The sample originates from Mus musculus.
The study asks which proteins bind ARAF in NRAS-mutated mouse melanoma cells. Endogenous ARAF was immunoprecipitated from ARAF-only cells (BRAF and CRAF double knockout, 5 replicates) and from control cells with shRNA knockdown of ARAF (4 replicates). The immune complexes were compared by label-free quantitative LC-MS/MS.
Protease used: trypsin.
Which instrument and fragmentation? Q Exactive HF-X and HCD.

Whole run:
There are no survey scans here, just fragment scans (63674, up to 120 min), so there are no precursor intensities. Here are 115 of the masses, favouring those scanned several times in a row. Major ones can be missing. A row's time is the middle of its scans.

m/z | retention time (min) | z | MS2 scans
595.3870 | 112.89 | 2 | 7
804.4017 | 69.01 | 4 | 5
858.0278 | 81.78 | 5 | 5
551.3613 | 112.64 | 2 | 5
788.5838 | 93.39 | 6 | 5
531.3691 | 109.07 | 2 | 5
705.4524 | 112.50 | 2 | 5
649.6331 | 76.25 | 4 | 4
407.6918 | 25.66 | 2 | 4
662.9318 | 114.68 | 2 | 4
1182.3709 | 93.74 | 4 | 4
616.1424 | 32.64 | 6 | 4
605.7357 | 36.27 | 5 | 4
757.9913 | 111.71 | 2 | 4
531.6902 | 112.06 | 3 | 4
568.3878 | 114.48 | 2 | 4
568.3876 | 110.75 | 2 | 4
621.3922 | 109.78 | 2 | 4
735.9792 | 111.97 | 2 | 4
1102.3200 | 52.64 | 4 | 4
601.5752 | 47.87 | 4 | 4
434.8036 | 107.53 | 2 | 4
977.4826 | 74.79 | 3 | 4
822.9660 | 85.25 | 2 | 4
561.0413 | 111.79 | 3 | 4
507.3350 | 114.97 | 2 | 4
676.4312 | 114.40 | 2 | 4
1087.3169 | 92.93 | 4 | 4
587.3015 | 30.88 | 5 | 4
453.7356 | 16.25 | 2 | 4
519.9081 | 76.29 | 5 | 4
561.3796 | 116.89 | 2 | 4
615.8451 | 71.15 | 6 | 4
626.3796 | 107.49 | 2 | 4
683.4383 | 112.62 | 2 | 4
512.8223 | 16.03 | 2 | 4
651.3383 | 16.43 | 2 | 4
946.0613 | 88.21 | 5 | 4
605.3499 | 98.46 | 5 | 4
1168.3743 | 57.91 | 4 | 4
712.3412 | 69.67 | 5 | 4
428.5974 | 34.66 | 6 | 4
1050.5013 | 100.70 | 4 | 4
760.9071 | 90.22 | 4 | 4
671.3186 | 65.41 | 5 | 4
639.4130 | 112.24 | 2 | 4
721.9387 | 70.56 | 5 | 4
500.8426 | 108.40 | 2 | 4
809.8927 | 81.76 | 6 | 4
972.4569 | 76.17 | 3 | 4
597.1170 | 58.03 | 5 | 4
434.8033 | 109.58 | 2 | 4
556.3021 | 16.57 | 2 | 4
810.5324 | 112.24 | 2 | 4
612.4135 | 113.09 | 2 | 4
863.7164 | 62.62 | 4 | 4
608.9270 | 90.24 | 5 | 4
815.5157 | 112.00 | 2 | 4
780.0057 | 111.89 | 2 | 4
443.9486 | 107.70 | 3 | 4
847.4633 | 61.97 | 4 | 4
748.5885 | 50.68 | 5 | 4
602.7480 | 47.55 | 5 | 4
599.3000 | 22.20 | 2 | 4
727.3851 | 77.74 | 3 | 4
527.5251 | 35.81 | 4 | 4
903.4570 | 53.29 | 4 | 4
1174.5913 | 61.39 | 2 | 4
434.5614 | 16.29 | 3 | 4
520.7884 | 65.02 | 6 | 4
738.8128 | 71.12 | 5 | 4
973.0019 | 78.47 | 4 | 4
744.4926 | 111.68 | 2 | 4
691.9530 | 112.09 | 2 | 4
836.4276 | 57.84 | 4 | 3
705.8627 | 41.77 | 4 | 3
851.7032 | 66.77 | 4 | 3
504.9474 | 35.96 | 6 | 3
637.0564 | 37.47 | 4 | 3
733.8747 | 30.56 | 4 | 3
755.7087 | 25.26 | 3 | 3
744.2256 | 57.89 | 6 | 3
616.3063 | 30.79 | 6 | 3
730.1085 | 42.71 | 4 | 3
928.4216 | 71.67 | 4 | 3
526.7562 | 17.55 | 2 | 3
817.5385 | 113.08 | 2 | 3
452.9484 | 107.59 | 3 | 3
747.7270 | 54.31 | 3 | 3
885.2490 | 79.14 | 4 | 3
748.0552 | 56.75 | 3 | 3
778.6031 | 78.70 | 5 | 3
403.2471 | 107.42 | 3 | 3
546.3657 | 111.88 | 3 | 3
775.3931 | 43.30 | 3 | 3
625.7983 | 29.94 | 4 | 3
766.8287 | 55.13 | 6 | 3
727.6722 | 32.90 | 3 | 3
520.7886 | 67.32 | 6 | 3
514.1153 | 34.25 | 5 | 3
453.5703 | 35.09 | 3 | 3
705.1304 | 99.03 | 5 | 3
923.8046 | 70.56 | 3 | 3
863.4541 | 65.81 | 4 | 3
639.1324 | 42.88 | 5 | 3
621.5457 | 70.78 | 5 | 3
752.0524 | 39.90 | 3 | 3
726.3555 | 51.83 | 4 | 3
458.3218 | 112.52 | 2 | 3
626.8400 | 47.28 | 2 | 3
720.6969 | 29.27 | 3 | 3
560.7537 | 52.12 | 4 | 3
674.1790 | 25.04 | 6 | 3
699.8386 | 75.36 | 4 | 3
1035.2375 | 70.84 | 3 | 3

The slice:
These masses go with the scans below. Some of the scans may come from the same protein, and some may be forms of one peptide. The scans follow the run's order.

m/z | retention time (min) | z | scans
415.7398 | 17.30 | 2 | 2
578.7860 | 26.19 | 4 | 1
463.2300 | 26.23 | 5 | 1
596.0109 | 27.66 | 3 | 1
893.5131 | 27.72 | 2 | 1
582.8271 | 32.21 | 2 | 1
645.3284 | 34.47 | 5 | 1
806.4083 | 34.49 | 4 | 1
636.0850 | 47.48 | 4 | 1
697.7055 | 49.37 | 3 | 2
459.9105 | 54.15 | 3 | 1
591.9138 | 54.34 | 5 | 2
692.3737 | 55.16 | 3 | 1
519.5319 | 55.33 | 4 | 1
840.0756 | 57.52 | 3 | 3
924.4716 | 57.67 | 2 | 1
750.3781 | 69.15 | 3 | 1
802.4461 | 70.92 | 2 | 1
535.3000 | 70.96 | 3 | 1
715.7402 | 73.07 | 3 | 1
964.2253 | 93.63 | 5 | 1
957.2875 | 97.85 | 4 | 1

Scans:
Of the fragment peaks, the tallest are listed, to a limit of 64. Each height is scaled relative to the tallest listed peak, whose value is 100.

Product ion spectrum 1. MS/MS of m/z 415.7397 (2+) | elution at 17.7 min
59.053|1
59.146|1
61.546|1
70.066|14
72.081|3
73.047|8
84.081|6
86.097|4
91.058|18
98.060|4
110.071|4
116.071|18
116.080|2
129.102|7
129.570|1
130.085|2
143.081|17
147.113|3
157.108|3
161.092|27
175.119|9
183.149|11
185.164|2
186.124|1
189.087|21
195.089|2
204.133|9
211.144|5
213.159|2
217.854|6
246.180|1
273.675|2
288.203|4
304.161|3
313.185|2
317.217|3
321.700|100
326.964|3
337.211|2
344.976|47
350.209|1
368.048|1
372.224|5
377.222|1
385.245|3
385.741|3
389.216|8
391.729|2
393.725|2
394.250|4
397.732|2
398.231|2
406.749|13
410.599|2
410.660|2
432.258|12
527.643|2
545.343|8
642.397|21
Interpreted peaks:
- 175.119: y1 +R
- 304.161: y2 +E
- 432.258: y3 +K
- 545.343: y4 +L
- 642.397: y5 +P
- 321.700: y5++
- 372.224: y6++ +T
- 189.087: b2 +ST
- 157.108: y1-H2O
- 313.185: y5-NH3++
- 161.092: a2
- 183.149: int PL-CO
- 211.144: int PL
- 70.066: immonium P
- 84.081: immonium K-NH3
- 86.097: immonium L/I
Possible sequences:
* STPLKER - near certain, 99%

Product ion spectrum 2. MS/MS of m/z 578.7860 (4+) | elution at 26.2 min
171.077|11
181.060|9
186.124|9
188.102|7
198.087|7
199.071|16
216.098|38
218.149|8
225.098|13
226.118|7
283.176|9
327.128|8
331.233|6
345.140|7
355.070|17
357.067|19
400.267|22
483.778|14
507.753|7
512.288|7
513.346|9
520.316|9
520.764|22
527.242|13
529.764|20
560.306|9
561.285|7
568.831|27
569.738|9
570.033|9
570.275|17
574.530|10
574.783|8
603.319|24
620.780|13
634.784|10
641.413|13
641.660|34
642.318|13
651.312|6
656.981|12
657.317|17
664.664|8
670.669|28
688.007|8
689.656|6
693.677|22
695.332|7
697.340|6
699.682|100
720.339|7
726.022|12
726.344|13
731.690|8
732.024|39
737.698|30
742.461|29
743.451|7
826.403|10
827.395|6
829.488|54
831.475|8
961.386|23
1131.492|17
Interpreted peaks:
- 400.267: y3 +PRK
- 513.346: y4 +I
- 641.413: y5 +Q
- 742.461: y6 +T
- 829.488: y7 +S
- 483.778: y8++ +H
- 512.288: y9++ +G
- 568.831: y10++ +L
- 603.319: y16+++
- 641.660: y17+++ +D
- 670.669: y18+++ +S
- 699.682: y19+++ +S
- 737.698: y20+++ +N
- 216.098: b2 +TN
- 198.087: b2-H2O
- 199.071: b2-NH3
- 188.102: a2
- 574.530: parent-NH3++++
- 225.098: int HS
- 574.783: parent-NH3++++ isotope
Possible sequences:
* TNSSDSERSPDLGHSTQIPRK - near certain, 99%

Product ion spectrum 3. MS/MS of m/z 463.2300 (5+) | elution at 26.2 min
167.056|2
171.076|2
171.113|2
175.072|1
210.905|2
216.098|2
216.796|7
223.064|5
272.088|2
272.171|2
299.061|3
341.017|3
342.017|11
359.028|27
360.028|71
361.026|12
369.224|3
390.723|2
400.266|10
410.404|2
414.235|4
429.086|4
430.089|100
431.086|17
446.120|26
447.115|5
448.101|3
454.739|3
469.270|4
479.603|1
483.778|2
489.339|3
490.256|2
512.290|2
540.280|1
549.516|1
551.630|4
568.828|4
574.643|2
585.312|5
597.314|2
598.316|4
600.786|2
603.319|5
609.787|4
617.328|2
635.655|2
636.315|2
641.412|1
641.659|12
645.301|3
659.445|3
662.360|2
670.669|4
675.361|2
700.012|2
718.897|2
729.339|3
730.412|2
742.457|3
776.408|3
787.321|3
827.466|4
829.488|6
The same neutral mass as scan 2, at another charge and at about the same time. Shared peaks include that scan's y6, y7, y8++, y9++, y10++, y16+++, y17+++ and y18+++.
Interpreted peaks:
- 400.266: y3 +PRK
- 641.412: y5 +QI
- 742.457: y6 +T
- 829.488: y7 +S
- 483.778: y8++ +H
- 512.290: y9++ +G
- 568.828: y10++ +L
- 603.319: y16+++
- 641.659: y17+++ +D
- 670.669: y18+++ +S
- 216.098: b2 +TN
Possible sequences:
* TNSSDSERSPDLGHSTQIPRK - very likely, 90%

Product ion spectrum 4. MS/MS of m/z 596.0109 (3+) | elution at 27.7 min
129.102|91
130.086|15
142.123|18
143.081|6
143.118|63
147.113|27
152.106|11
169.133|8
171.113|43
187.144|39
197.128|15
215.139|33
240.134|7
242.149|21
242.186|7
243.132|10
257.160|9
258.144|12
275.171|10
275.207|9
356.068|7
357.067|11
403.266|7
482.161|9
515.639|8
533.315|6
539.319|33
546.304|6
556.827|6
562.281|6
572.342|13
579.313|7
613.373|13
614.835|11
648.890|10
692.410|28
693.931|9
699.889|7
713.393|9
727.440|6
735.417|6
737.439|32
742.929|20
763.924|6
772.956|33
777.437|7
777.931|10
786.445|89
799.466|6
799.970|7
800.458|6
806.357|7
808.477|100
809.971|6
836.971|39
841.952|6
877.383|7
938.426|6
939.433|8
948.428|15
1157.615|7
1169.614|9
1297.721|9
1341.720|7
Interpreted peaks:
- 147.113: y1 +K
- 275.171: y2 +Q
- 403.266: y3 +K
- 727.440: y6 +PNI
- 556.827: y9++ +TRQ
- 613.373: y10++ +I
- 648.890: y11++ +A
- 692.410: y12++ +S
- 742.929: y13++ +T
- 786.445: y14++ +S
- 836.971: y15++ +T
- 215.139: b2 +LT
- 129.102: y1-H2O
- 130.086: y1-NH3
- 257.160: y2-H2O
- 258.144: y2-NH3
- 777.437: y14-H2O++
- 777.931: y14-NH3++
- 197.128: b2-H2O
- 187.144: a2
Possible sequences:
* LTSTSAITRQPNIKQK - near certain, 99%

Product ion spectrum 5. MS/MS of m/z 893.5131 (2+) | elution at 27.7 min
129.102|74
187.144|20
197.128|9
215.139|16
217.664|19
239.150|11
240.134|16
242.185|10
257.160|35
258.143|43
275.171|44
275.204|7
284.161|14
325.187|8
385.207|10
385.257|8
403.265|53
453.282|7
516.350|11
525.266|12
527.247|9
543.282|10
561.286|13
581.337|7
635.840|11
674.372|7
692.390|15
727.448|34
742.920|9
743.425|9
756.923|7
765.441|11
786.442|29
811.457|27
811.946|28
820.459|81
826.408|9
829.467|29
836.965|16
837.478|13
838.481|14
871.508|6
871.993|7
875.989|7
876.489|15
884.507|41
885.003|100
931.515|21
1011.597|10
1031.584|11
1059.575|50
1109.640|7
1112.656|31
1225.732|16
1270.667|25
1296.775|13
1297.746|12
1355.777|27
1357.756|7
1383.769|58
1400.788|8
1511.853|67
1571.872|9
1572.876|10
The same neutral mass as scan 4, in a different charge state and at about the same time. Recurring here: that scan's b2, y2, y3, y6, y13++, y14++ and y15++.
Interpreted peaks:
- 275.171: y2 +QK
- 403.265: y3 +K
- 516.350: y4 +I
- 727.448: y6 +PN
- 1011.597: y8 +RQ
- 1112.656: y9 +T
- 1225.732: y10 +I
- 1296.775: y11 +A
- 742.920: y13++ +TS
- 1571.872: y14 +S
- 786.442: y14++
- 836.965: y15++ +T
- 215.139: b2 +LT
- 561.286: b6
- 674.372: b7 +I
- 931.515: b9 +TR
- 1059.575: b10 +Q
- 1270.667: b12 +PN
- 635.840: b12++
- 1383.769: b13 +I
- 692.390: b13++
- 1511.853: b14 +K
- 820.459: b15++ +Q
- 129.102: y1-H2O
- 257.160: y2-H2O
- 258.143: y2-NH3
- 385.257: y3-H2O
- 838.481: y7-NH3
- 197.128: b2-H2O
- 284.161: b3-H2O
- 385.207: b4-H2O
- 543.282: b6-H2O
- 811.457: b15-H2O++
- 811.946: b15-NH3++
- 187.144: a2
- 1031.584: a10
- 884.507: parent-H2O++
- 885.003: parent-NH3++
- 242.185: int IK
- 325.187: int PNI
- 453.282: int PNIK
- 581.337: int PNIKQ
- 743.425: y13++ isotope
- 1572.876: y14 isotope
Possible sequences:
* LTSTSAITRQPNIKQK - near certain, 99%

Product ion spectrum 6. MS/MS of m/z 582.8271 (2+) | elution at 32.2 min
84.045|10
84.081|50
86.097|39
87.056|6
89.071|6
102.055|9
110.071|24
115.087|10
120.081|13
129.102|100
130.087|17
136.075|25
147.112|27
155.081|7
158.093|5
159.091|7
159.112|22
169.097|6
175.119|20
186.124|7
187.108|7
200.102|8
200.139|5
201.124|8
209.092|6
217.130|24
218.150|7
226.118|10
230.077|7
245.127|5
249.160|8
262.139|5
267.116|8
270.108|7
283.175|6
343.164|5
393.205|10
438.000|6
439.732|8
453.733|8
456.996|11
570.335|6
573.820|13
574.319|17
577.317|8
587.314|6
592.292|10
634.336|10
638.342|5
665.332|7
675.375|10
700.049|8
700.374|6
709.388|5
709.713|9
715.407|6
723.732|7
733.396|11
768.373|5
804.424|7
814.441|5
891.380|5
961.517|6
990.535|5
Interpreted peaks:
- 175.119: y1 +R
- 675.375: y6
- 187.108: b2 +SV
- 577.317: b5 +FRS
- 804.424: b7 +VQ
- 990.535: b9 +VS
- 158.093: y1-NH3
- 245.127: y2-NH3
- 570.335: y5-H2O
- 814.441: y7-NH3
- 961.517: y8-NH3
- 169.097: b2-H2O
- 159.112: a2
- 573.820: parent-H2O++
- 574.319: parent-NH3++
- 84.045: immonium Q-NH3
- 120.081: immonium F
Possible sequences:
* SVFRSVQVSR - near certain, 99%

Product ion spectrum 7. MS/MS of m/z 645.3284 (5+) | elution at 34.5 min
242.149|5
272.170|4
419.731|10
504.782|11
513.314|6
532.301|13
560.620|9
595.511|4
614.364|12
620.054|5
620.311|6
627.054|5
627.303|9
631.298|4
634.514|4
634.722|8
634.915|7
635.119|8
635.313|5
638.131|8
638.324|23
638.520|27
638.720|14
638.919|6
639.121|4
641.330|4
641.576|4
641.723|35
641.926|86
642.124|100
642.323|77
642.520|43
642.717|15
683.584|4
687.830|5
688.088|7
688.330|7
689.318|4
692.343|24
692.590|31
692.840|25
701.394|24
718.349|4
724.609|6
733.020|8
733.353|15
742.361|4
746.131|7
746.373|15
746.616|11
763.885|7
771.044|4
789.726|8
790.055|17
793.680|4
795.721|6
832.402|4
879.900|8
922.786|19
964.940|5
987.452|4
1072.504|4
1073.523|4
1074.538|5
Interpreted peaks:
- 272.170: y2 +PR
- 513.314: y4 +QI
- 614.364: y5 +T
- 701.394: y6 +S
- 419.731: y7++ +H
- 504.782: y9++ +LG
- 560.620: y15+++
- 922.786: y25+++
- 242.149: b2 +QL
- 795.721: b22+++
- 641.723: parent-H2O^5
- 641.926: parent-NH3^5
- 642.124: parent-NH3^5 isotope
- 642.323: parent-NH3^5 2nd isotope
- 642.520: parent-NH3^5 3rd isotope
Possible sequences:
* QLSKPLSERTNSSDSERSPDLGHSTQIPR - very likely, 90%

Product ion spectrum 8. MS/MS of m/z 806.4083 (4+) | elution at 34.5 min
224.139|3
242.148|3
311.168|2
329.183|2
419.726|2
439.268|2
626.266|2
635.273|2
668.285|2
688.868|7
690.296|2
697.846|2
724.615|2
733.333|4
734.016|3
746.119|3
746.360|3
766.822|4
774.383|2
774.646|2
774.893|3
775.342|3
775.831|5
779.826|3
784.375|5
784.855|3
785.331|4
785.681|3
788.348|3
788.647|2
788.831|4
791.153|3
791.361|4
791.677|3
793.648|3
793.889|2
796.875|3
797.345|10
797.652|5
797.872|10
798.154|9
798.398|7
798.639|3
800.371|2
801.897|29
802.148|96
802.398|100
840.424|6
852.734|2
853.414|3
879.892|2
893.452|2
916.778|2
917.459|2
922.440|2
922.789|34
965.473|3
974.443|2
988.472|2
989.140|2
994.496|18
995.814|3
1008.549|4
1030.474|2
Same neutral mass as scan 7, at another charge and at about the same time. The peaks in common include that scan's b2, y7++ and y25+++.
Interpreted peaks:
- 419.726: y7++
- 1008.549: y9 +LG
- 840.424: y15++
- 852.734: y23+++
- 922.789: y25+++ +PL
- 965.473: y26+++ +K
- 994.496: y27+++ +S
- 746.119: y27++++
- 774.383: y28++++ +L
- 242.148: b2 +QL
- 329.183: b3 +S
- 224.139: b2-H2O
- 311.168: b3-H2O
- 439.268: b4-H2O
- 801.897: parent-H2O++++
- 802.148: parent-NH3++++
- 802.398: parent-NH3++++ isotope
Possible sequences:
* QLSKPLSERTNSSDSERSPDLGHSTQIPR - very likely, 90%

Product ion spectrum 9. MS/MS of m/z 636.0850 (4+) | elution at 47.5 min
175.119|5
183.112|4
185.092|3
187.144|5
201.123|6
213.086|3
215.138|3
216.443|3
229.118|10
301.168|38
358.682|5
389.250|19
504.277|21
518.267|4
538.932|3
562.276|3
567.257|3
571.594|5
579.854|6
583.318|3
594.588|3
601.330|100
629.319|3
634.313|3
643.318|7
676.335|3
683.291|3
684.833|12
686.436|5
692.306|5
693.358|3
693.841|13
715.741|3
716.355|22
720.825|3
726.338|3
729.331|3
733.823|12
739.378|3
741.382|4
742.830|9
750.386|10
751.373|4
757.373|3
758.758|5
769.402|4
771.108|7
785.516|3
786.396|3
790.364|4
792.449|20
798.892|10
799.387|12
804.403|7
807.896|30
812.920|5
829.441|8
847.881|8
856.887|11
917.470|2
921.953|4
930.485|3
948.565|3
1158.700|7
Interpreted peaks:
- 389.250: y3 +KNK
- 769.402: y14++
- 812.920: y15++ +S
- 676.335: b7
- 804.403: b8 +Q
- 917.470: b9 +L
- 798.892: b16++
- 786.396: b8-H2O
- 790.364: b16-NH3++
- 799.387: b16++ isotope
Possible sequences:
* LPHAGEAQLSGTMAMTVVTKEKNK - very likely, 90%

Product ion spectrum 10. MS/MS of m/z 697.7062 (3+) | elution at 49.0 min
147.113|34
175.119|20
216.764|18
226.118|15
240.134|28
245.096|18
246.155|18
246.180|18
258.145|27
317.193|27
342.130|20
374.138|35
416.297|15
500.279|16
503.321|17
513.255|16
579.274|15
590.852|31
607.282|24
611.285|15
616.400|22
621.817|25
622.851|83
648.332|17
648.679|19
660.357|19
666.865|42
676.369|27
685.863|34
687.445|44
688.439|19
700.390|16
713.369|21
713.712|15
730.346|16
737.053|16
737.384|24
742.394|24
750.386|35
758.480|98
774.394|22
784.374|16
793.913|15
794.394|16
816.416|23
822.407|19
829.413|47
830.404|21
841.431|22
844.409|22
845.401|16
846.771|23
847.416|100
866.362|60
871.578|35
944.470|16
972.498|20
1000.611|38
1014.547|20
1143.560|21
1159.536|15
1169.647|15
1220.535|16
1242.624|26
Interpreted peaks:
- 147.113: y1 +K
- 246.180: y2 +V
- 503.321: y4 +EK
- 616.400: y5 +L
- 687.445: y6 +A
- 758.480: y7 +A
- 1000.611: y9 +EL
- 622.851: y11++ +PM(ox)
- 258.145: b3 +GSL
- 847.416: b9
- 944.470: b10 +P
- 1220.535: b12 +M(ox)E
- 590.852: y11-CH4SO++
- 816.416: y15-NH3++
- 240.134: b3-H2O
- 829.413: b9-H2O
- 676.369: parent-CH4SO+++
- 374.138: int PM(ox)E
Possible sequences:
* GSLGKDTTSPM(ox)ELAALEKVK - near certain, 99%

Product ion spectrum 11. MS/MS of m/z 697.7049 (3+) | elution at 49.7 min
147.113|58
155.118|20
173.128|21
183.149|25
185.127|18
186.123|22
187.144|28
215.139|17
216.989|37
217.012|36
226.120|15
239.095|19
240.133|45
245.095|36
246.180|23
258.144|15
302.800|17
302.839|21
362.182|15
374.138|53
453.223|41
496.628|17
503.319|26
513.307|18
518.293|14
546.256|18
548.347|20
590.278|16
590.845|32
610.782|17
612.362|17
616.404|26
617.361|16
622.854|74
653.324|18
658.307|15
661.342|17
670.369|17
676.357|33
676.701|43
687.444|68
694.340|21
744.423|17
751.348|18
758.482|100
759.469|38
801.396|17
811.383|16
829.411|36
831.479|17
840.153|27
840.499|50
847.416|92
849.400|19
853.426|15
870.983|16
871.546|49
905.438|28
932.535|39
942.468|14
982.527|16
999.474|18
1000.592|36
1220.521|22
Same precursor as scan 10. The peaks in common include scan 10's y1, y2, y4, y5, y6, y7, y9 and y11++.
Interpreted peaks:
- 147.113: y1 +K
- 246.180: y2 +V
- 503.319: y4 +EK
- 616.404: y5 +L
- 687.444: y6 +A
- 758.482: y7 +A
- 871.546: y8 +L
- 1000.592: y9 +E
- 622.854: y11++ +PM(ox)
- 258.144: b3 +GSL
- 847.416: b9
- 546.256: b11++ +PM(ox)
- 610.782: b12++ +E
- 240.133: b3-H2O
- 829.411: b9-H2O
- 658.307: b13-H2O++
- 374.138: int PM(ox)E
Possible sequences:
* GSLGKDTTSPM(ox)ELAALEKVK - near certain, 99%

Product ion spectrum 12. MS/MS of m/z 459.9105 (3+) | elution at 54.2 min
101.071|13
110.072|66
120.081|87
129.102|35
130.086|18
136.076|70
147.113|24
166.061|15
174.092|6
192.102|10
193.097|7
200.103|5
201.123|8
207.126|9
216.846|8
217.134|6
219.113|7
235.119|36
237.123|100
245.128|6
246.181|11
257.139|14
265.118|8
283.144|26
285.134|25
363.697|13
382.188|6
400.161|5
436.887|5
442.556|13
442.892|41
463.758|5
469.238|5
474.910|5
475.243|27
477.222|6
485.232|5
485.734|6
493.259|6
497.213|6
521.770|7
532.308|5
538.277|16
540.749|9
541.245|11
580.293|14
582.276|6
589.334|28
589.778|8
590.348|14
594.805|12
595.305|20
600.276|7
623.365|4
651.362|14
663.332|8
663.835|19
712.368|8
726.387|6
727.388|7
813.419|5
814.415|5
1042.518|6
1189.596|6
Interpreted peaks:
- 493.259: y5
- 580.293: y6 +S
- 285.134: b2 +HF
- 382.188: b3 +P
- 538.277: b5 +VG
- 651.362: b6 +L
- 257.139: a2
- 623.365: a6
- 110.072: immonium H
- 120.081: immonium F
Possible sequences:
* HFPVGLFSGSKTT - near certain, 99%

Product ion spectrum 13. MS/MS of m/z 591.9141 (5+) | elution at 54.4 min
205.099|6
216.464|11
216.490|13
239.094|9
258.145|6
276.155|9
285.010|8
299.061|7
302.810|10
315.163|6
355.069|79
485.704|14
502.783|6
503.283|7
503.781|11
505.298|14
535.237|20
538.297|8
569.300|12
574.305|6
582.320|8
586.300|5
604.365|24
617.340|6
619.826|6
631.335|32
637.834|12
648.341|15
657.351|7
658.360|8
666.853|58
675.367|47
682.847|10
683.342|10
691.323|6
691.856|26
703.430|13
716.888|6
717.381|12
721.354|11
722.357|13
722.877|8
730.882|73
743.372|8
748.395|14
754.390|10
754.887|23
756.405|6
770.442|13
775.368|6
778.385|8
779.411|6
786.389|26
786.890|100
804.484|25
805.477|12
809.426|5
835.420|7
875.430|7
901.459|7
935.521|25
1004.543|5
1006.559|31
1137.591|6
Interpreted peaks:
- 276.155: y2 +EK
- 505.298: y4 +TK
- 604.365: y5 +V
- 703.430: y6 +V
- 804.484: y7 +T
- 935.521: y8 +M
- 1006.559: y9 +A
- 503.781: y9++
- 1137.591: y10 +M
- 569.300: y10++
- 619.826: y11++ +T
- 648.341: y12++ +G
- 691.856: y13++ +S
- 748.395: y14++ +L
- 315.163: b3 +SVQ
- 770.442: b7
- 502.783: b9++ +PH
- 538.297: b10++ +A
- 631.335: b12++ +GE
- 666.853: b13++ +A
- 730.882: b14++ +Q
- 258.145: y2-H2O
- 682.847: y13-H2O++
- 683.342: y13-NH3++
- 722.357: b14-NH3++
- 901.459: b18-NH3++
- 503.283: b9++ isotope
Possible sequences:
* SVQVSRLPHAGEAQLSGTMAMTVVTKEK - near certain, 99%

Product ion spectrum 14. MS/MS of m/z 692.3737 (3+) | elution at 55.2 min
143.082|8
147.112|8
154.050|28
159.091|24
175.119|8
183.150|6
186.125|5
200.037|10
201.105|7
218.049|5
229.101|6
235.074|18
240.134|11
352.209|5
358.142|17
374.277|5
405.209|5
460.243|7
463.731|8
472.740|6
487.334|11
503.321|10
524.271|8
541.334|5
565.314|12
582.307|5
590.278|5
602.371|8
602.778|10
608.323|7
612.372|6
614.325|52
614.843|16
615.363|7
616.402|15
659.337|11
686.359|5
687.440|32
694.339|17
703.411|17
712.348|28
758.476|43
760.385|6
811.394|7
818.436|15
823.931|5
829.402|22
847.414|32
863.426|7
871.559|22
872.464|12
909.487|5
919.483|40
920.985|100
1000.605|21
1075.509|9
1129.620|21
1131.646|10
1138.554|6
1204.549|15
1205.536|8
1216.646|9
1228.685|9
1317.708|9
Relative to scan 11, the neutral mass is about 15.99 Da lighter. The peaks in common include that scan's b9, y1, y4, y5, y6, y7, y8 and y9. Moved by the same mass, divided by the ion's charge: that scan's b12++ to 602.778, y11++ to 614.843.
Interpreted peaks:
- 147.112: y1 +K
- 374.277: y3 +KV
- 503.321: y4 +E
- 616.402: y5 +L
- 687.440: y6 +A
- 758.476: y7 +A
- 871.559: y8 +L
- 1000.605: y9 +E
- 1131.646: y10 +M
- 1228.685: y11 +P
- 614.843: y11++
- 909.487: y17++
- 659.337: b7
- 760.385: b8 +T
- 847.414: b9 +S
- 472.740: b10++ +P
- 1075.509: b11 +M
- 1204.549: b12 +E
- 602.778: b12++
- 872.464: y16-NH3++
- 240.134: b3-H2O
- 829.402: b9-H2O
- 463.731: b10-H2O++
- 358.142: int PME
Possible sequences:
* GSLGKDTTSPMELAALEKVK - near certain, 99%
Likely interfering peptide: SM(ox)PPSLETSPITDTDLAKR [z=3] - y1 175.119, b2 235.074, y4 487.334, y6 703.411, y7 818.436, y8 919.483, y10 1129.620, y11 1216.646, y12 1317.708

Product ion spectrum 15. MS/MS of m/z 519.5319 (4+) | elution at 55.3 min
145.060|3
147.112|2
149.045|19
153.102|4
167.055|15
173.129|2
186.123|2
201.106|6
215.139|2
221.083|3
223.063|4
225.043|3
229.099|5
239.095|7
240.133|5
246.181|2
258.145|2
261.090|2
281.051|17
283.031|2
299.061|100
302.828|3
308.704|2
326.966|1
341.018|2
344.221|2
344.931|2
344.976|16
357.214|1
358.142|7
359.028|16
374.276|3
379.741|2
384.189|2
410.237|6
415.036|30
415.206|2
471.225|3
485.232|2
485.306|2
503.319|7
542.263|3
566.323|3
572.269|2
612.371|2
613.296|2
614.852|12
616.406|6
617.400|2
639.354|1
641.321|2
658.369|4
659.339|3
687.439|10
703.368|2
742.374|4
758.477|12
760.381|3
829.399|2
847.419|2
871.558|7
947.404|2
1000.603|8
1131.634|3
Same neutral mass as scan 14, in a different charge state and at about the same time. Shared peaks include that scan's y4, y5, y6, y7, y8, y9, y10 and y11++.
Interpreted peaks:
- 147.112: y1 +K
- 246.181: y2 +V
- 374.276: y3 +K
- 503.319: y4 +E
- 616.406: y5 +L
- 308.704: y5++
- 687.439: y6 +A
- 344.221: y6++
- 758.477: y7 +A
- 379.741: y7++
- 871.558: y8 +L
- 1000.603: y9 +E
- 1131.634: y10 +M
- 566.323: y10++
- 614.852: y11++ +P
- 410.237: y11+++
- 658.369: y12++ +S
- 145.060: b2 +GS
- 258.145: b3 +L
- 659.339: b7
- 760.381: b8 +T
- 847.419: b9 +S
- 485.306: y4-H2O
- 240.133: b3-H2O
- 641.321: b7-H2O
- 742.374: b8-H2O
- 829.399: b9-H2O
- 415.206: b9-H2O++
- 357.214: int EKV
- 358.142: int PME
- 471.225: int PMEL
- 542.263: int PMELA
- 613.296: int PMELAA
Possible sequences:
* GSLGKDTTSPMELAALEKVK - near certain, 99%

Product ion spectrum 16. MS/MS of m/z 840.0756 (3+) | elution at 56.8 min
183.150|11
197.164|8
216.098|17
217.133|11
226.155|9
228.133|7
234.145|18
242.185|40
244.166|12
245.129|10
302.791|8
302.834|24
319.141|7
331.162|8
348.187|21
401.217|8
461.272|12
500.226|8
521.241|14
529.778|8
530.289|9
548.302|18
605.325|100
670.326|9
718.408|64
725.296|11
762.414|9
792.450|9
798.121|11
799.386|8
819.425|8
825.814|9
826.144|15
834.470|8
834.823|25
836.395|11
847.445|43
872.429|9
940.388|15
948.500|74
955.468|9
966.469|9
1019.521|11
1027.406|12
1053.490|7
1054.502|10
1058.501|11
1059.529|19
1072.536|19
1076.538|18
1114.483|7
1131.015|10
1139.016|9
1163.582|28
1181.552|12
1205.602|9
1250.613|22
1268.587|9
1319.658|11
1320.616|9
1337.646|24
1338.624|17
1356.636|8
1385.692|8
Interpreted peaks:
- 234.145: y2 +SK
- 348.187: y3 +N
- 461.272: y4 +L
- 548.302: y5 +S
- 605.325: y6 +G
- 718.408: y7 +I
- 847.445: y8 +E
- 948.500: y9 +T
- 1076.538: y10 +Q
- 1163.582: y11 +S
- 1250.613: y12 +S
- 1337.646: y13 +S
- 1139.016: y21++
- 242.185: b2 +LK
- 762.414: b6
- 819.425: b7 +G
- 966.469: b8 +M(ox)
- 1053.490: b9 +S
- 1181.552: b10 +Q
- 1268.587: b11 +S
- 836.395: b15++
- 331.162: y3-NH3
- 530.289: y5-H2O
- 1059.529: y10-NH3
- 529.778: y10-H2O++
- 1319.658: y13-H2O
- 1320.616: y13-NH3
- 401.217: b7-H2O++
- 1338.624: b12-NH3
- 216.098: int SQ
- 217.133: int PF-CO
- 226.155: int KP
- 228.133: int LN
- 245.129: int PF
- 521.241: int PFFE
- 725.296: int PFFEGM(ox)
- 1054.502: b9 isotope
Possible sequences:
* LKPFFEGM(ox)SQSSSQTEIGSLNSK - near certain, 99%

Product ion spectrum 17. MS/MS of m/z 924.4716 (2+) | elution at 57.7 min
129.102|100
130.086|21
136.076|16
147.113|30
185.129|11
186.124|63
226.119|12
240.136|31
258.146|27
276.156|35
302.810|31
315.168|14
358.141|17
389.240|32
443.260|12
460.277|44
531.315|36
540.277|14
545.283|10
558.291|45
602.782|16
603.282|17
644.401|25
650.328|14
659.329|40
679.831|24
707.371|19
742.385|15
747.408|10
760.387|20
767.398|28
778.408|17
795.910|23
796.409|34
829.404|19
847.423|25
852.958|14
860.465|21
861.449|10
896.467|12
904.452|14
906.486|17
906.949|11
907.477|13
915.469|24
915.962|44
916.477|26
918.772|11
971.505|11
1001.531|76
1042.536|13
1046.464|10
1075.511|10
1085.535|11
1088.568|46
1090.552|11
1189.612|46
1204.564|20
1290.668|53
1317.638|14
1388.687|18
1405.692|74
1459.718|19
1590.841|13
Relative to scan 15, this peptide measures about 227.17 Da lighter. Shared peaks include that scan's b3, b8, b9 and y1. Moved by the same mass: scan 15's y4 to 276.156 (y2 here), y5 to 389.240 (y3 here), y6 to 460.277 (y4 here), y7 to 531.315 (y5 here), y8 to 644.401 (y6 here).
Interpreted peaks:
- 147.113: y1 +K
- 276.156: y2 +E
- 389.240: y3 +L
- 460.277: y4 +A
- 531.315: y5 +A
- 644.401: y6 +L
- 1001.531: y9 +PME
- 1088.568: y10 +S
- 1189.612: y11 +T
- 1290.668: y12 +T
- 1405.692: y13 +D
- 767.398: y14++ +K
- 795.910: y15++ +G
- 258.146: b3 +GSL
- 315.168: b4 +G
- 443.260: b5 +K
- 558.291: b6 +D
- 760.387: b8 +TT
- 847.423: b9 +S
- 1075.511: b11 +PM
- 1204.564: b12 +E
- 602.782: b12++
- 1317.638: b13 +L
- 1388.687: b14 +A
- 1459.718: b15 +A
- 129.102: y1-H2O
- 130.086: y1-NH3
- 240.136: b3-H2O
- 540.277: b6-H2O
- 829.404: b9-H2O
- 915.469: parent-H2O++
- 915.962: parent-NH3++
- 185.129: int LA
- 186.124: int GK
- 603.282: b12++ isotope
- 796.409: y15++ isotope
Possible sequences:
* GSLGKDTTSPMELAALEK - near certain, 99%

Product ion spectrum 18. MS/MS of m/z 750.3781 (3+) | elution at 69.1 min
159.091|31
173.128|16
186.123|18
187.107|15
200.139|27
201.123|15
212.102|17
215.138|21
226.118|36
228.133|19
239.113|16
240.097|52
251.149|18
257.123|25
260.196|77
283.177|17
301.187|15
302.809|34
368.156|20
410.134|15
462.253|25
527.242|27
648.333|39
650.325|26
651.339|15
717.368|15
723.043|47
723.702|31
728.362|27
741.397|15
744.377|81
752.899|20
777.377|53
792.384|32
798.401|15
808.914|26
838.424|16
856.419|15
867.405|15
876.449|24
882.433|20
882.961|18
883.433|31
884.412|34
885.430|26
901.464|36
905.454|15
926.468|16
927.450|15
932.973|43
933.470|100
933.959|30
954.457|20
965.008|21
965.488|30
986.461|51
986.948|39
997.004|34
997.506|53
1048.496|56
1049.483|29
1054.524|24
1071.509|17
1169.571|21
Interpreted peaks:
- 260.196: y2 +IK
- 462.253: y4 +SD
- 648.333: y5 +W
- 777.377: y6 +E
- 876.449: y7 +V
- 933.470: y8 +G
- 1048.496: y9 +D
- 932.973: y16++
- 997.004: y17++ +Q
- 257.123: b2 +QQ
- 965.008: y17-CH4SO++
- 239.113: b2-H2O
- 240.097: b2-NH3
- 368.156: b3-NH3
- 885.430: b7-NH3
- 1071.509: b9-NH3
- 650.325: b11-NH3++
- 728.362: b13-NH3++
- 792.384: b14-H2O++
- 986.461: b17-H2O++
- 986.948: b17-NH3++
- 744.377: parent-H2O+++
- 173.128: int SI-CO
- 187.107: int VS
- 201.123: int SI
- 159.091: immonium W
- 997.506: y17++ isotope
Possible sequences:
* QQQTM(ox)LRVSIDGVEWSDIK - near certain, 99%

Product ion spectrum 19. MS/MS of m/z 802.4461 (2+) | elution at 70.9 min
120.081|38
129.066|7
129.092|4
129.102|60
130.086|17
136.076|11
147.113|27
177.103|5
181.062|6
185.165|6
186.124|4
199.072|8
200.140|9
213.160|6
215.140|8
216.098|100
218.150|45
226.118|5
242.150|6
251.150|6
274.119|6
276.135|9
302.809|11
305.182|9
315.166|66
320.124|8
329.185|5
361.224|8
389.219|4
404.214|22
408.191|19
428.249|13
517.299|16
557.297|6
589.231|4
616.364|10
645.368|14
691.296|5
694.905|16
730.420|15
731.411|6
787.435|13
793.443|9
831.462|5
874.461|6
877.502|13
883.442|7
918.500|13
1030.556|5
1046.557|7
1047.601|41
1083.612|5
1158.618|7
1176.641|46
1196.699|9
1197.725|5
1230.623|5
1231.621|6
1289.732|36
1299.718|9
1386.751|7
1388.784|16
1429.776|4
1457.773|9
Interpreted peaks:
- 147.113: y1 +K
- 218.150: y2 +A
- 305.182: y3 +S
- 408.191: y4 +C
- 877.502: y8
- 1047.601: y10 +GI
- 1176.641: y11 +E
- 1289.732: y12 +I
- 645.368: y12++
- 1388.784: y13 +V
- 694.905: y13++
- 216.098: b2 +SQ
- 315.166: b3 +V
- 428.249: b4 +I
- 557.297: b5 +E
- 1083.612: b10
- 1196.699: b11 +I
- 1299.718: b12 +C
- 1386.751: b13 +S
- 1457.773: b14 +A
- 129.102: y1-H2O
- 130.086: y1-NH3
- 200.140: y2-H2O
- 1030.556: y10-NH3
- 1158.618: y11-H2O
- 199.072: b2-NH3
- 1429.776: a14
- 793.443: parent-H2O++
- 185.165: int VI-CO
- 213.160: int VI
Possible sequences:
* SQVIEGISRLICSAK - near certain, 99%

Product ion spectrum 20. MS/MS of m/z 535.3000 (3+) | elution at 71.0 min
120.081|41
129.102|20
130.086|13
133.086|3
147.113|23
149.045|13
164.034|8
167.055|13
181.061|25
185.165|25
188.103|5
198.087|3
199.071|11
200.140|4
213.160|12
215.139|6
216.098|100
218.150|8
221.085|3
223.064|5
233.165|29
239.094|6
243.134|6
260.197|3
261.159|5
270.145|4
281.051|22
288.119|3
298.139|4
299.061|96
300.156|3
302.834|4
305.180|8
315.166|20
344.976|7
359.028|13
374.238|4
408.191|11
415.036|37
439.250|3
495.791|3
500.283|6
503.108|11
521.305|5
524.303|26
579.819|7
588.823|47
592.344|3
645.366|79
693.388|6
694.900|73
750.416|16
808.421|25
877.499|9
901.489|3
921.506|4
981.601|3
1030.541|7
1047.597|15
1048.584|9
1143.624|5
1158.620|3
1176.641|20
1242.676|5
The same neutral mass as scan 19, at another charge and at about the same time. Shared peaks include that scan's y2, y3, y4, y8, y10, y11, y12++ and y13++.
Interpreted peaks:
- 147.113: y1 +K
- 218.150: y2 +A
- 305.180: y3 +S
- 408.191: y4 +C
- 877.499: y8
- 439.250: y8++
- 495.791: y9++ +I
- 1047.597: y10 +G
- 524.303: y10++
- 1176.641: y11 +E
- 588.823: y11++
- 645.366: y12++ +I
- 694.900: y13++ +V
- 216.098: b2 +SQ
- 315.166: b3 +V
- 129.102: y1-H2O
- 130.086: y1-NH3
- 200.140: y2-H2O
- 1158.620: y11-H2O
- 579.819: y11-H2O++
- 750.416: y14-NH3++
- 198.087: b2-H2O
- 199.071: b2-NH3
- 298.139: b3-NH3
- 188.103: a2
- 185.165: int VI-CO
- 213.160: int VI
- 215.139: int IE-CO
- 243.134: int IE
- 300.156: int IEG
Possible sequences:
* SQVIEGISRLICSAK - near certain, 99%
Likely interfering peptide: FLDTAFNLK [z=2] - y2 260.197, b2 261.159, y3 374.238, y4 521.305, y5 592.344, y6 693.388, y7 808.421, y8 921.506

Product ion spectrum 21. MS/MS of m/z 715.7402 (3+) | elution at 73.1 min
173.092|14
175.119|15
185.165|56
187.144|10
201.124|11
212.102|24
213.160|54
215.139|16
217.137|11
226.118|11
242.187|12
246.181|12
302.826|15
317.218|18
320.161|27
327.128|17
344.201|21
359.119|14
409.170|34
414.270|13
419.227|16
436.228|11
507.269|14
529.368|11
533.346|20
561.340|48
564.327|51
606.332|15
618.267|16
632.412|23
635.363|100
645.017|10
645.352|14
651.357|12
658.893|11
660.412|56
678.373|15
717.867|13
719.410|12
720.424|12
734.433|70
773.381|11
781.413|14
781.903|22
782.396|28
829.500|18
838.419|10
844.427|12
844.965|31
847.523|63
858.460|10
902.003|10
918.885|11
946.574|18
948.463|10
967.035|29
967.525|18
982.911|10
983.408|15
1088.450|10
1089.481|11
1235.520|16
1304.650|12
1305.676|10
Interpreted peaks:
- 246.181: y2 +VK
- 317.218: y3 +A
- 529.368: y5 +VI
- 829.500: y8 +NSV
- 844.965: y15++
- 967.035: y17++ +ML
- 645.017: y17+++
- 213.160: b2 +LV
- 344.201: b3 +M
- 858.460: b15++
- 185.165: a2
- 645.352: y17+++ isotope
Possible sequences:
* LVMLKEMDKDLNSVVIAVK - very likely, 90%

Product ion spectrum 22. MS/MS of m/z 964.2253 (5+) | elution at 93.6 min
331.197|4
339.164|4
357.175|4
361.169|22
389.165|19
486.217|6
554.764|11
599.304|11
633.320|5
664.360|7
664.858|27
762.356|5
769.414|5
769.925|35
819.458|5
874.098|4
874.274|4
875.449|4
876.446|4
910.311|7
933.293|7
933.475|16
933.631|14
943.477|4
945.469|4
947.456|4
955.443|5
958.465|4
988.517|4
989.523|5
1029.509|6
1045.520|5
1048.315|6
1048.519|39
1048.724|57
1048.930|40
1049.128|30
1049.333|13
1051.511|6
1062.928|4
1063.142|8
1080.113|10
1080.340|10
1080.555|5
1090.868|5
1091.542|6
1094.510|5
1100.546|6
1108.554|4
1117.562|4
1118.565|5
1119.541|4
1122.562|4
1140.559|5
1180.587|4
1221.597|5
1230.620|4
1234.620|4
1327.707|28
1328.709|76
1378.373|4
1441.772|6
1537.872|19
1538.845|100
Interpreted peaks: none
Possible sequences: unassigned

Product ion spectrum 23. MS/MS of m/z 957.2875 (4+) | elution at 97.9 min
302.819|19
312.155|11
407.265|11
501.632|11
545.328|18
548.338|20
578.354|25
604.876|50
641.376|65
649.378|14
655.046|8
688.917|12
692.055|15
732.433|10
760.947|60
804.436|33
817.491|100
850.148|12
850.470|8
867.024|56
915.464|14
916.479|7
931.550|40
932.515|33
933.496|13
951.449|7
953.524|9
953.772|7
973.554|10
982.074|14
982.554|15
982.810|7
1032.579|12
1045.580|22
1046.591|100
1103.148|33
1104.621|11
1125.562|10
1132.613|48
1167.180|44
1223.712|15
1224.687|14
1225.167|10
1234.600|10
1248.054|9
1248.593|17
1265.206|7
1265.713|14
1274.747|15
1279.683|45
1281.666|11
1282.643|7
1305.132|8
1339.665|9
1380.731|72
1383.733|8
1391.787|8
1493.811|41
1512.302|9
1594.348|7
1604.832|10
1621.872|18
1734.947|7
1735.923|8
Interpreted peaks:
- 407.265: y3 +FLK
- 641.376: y5 +PH
- 804.436: y6 +Y
- 1045.580: y8 +LQ
- 1132.613: y9 +S
- 1279.683: y10 +F
- 1380.731: y11 +T
- 1493.811: y12 +L
- 1621.872: y13 +Q
- 1734.947: y14 +L
- 548.338: b9++
- 604.876: b10++ +L
- 688.917: b12++ +PA
- 732.433: b13++ +S
- 760.947: b14++ +G
- 817.491: b15++ +L
- 545.328: b15+++
- 867.024: b16++ +V
- 578.354: b16+++
- 931.550: b17++ +E
- 982.074: b18++ +T
- 655.046: b18+++
- 1046.591: b19++ +E
- 1103.148: b20++ +L
- 1167.180: b21++ +Q
- 1223.712: b22++ +L
- 915.464: y7-NH3
- 1604.832: y13-NH3
- 973.554: b18-NH3++
- 1265.206: b23-H2O++
- 1265.713: b23-NH3++
Possible sequences:
* RILRSNEIILPASGLVETELQLTFSLQYPHFLK - near certain, 99%

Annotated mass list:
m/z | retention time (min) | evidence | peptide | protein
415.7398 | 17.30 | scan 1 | STPLKER | Pacs1
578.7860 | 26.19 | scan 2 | TNSSDSERSPDLGHSTQIPRK | Pacs1
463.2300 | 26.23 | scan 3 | TNSSDSERSPDLGHSTQIPRK | Pacs1
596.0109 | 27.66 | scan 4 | LTSTSAITRQPNIKQK | Pacs1
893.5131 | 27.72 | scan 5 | LTSTSAITRQPNIKQK | Pacs1
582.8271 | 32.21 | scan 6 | SVFRSVQVSR | Pacs1
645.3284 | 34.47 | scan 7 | QLSKPLSERTNSSDSERSPDLGHSTQIPR | Pacs1
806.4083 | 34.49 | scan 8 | QLSKPLSERTNSSDSERSPDLGHSTQIPR | Pacs1
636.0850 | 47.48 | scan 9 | LPHAGEAQLSGTMAMTVVTKEKNK | Pacs1
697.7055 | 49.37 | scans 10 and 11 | GSLGKDTTSPM(ox)ELAALEKVK | Pacs1
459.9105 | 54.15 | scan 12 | HFPVGLFSGSKTT | Pacs1
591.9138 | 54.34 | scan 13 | SVQVSRLPHAGEAQLSGTMAMTVVTKEK | Pacs1
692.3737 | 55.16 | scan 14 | GSLGKDTTSPMELAALEKVK | Pacs1
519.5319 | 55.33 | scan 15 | GSLGKDTTSPMELAALEKVK | Pacs1
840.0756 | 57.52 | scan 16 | LKPFFEGM(ox)SQSSSQTEIGSLNSK | Pacs1
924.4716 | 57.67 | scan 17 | GSLGKDTTSPMELAALEK | Pacs1
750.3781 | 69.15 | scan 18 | QQQTM(ox)LRVSIDGVEWSDIK | Pacs1
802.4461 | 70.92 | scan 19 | SQVIEGISRLICSAK | Pacs1
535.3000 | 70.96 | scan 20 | SQVIEGISRLICSAK | Pacs1
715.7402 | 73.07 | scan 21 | LVMLKEMDKDLNSVVIAVK | Pacs1
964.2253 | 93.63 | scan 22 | unlabelled | -
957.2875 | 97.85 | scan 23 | RILRSNEIILPASGLVETELQLTFSLQYPHFLK | Pacs1

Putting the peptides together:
- Scans 1, 2, 3, 4, 5, 6, 7, 8, 9, 10, 11, 12, 13, 14, 15, 16, 17, 18, 19, 20, 21 and 23: 15 peptides of Phosphofurin acidic cluster sorting protein 1 (Pacs1, Q8K212). These scans cover residues 126-144, 150-182, 316-331, 397-439, 508-544, 849-882, 902-935 and 949-961 of its 961 residues.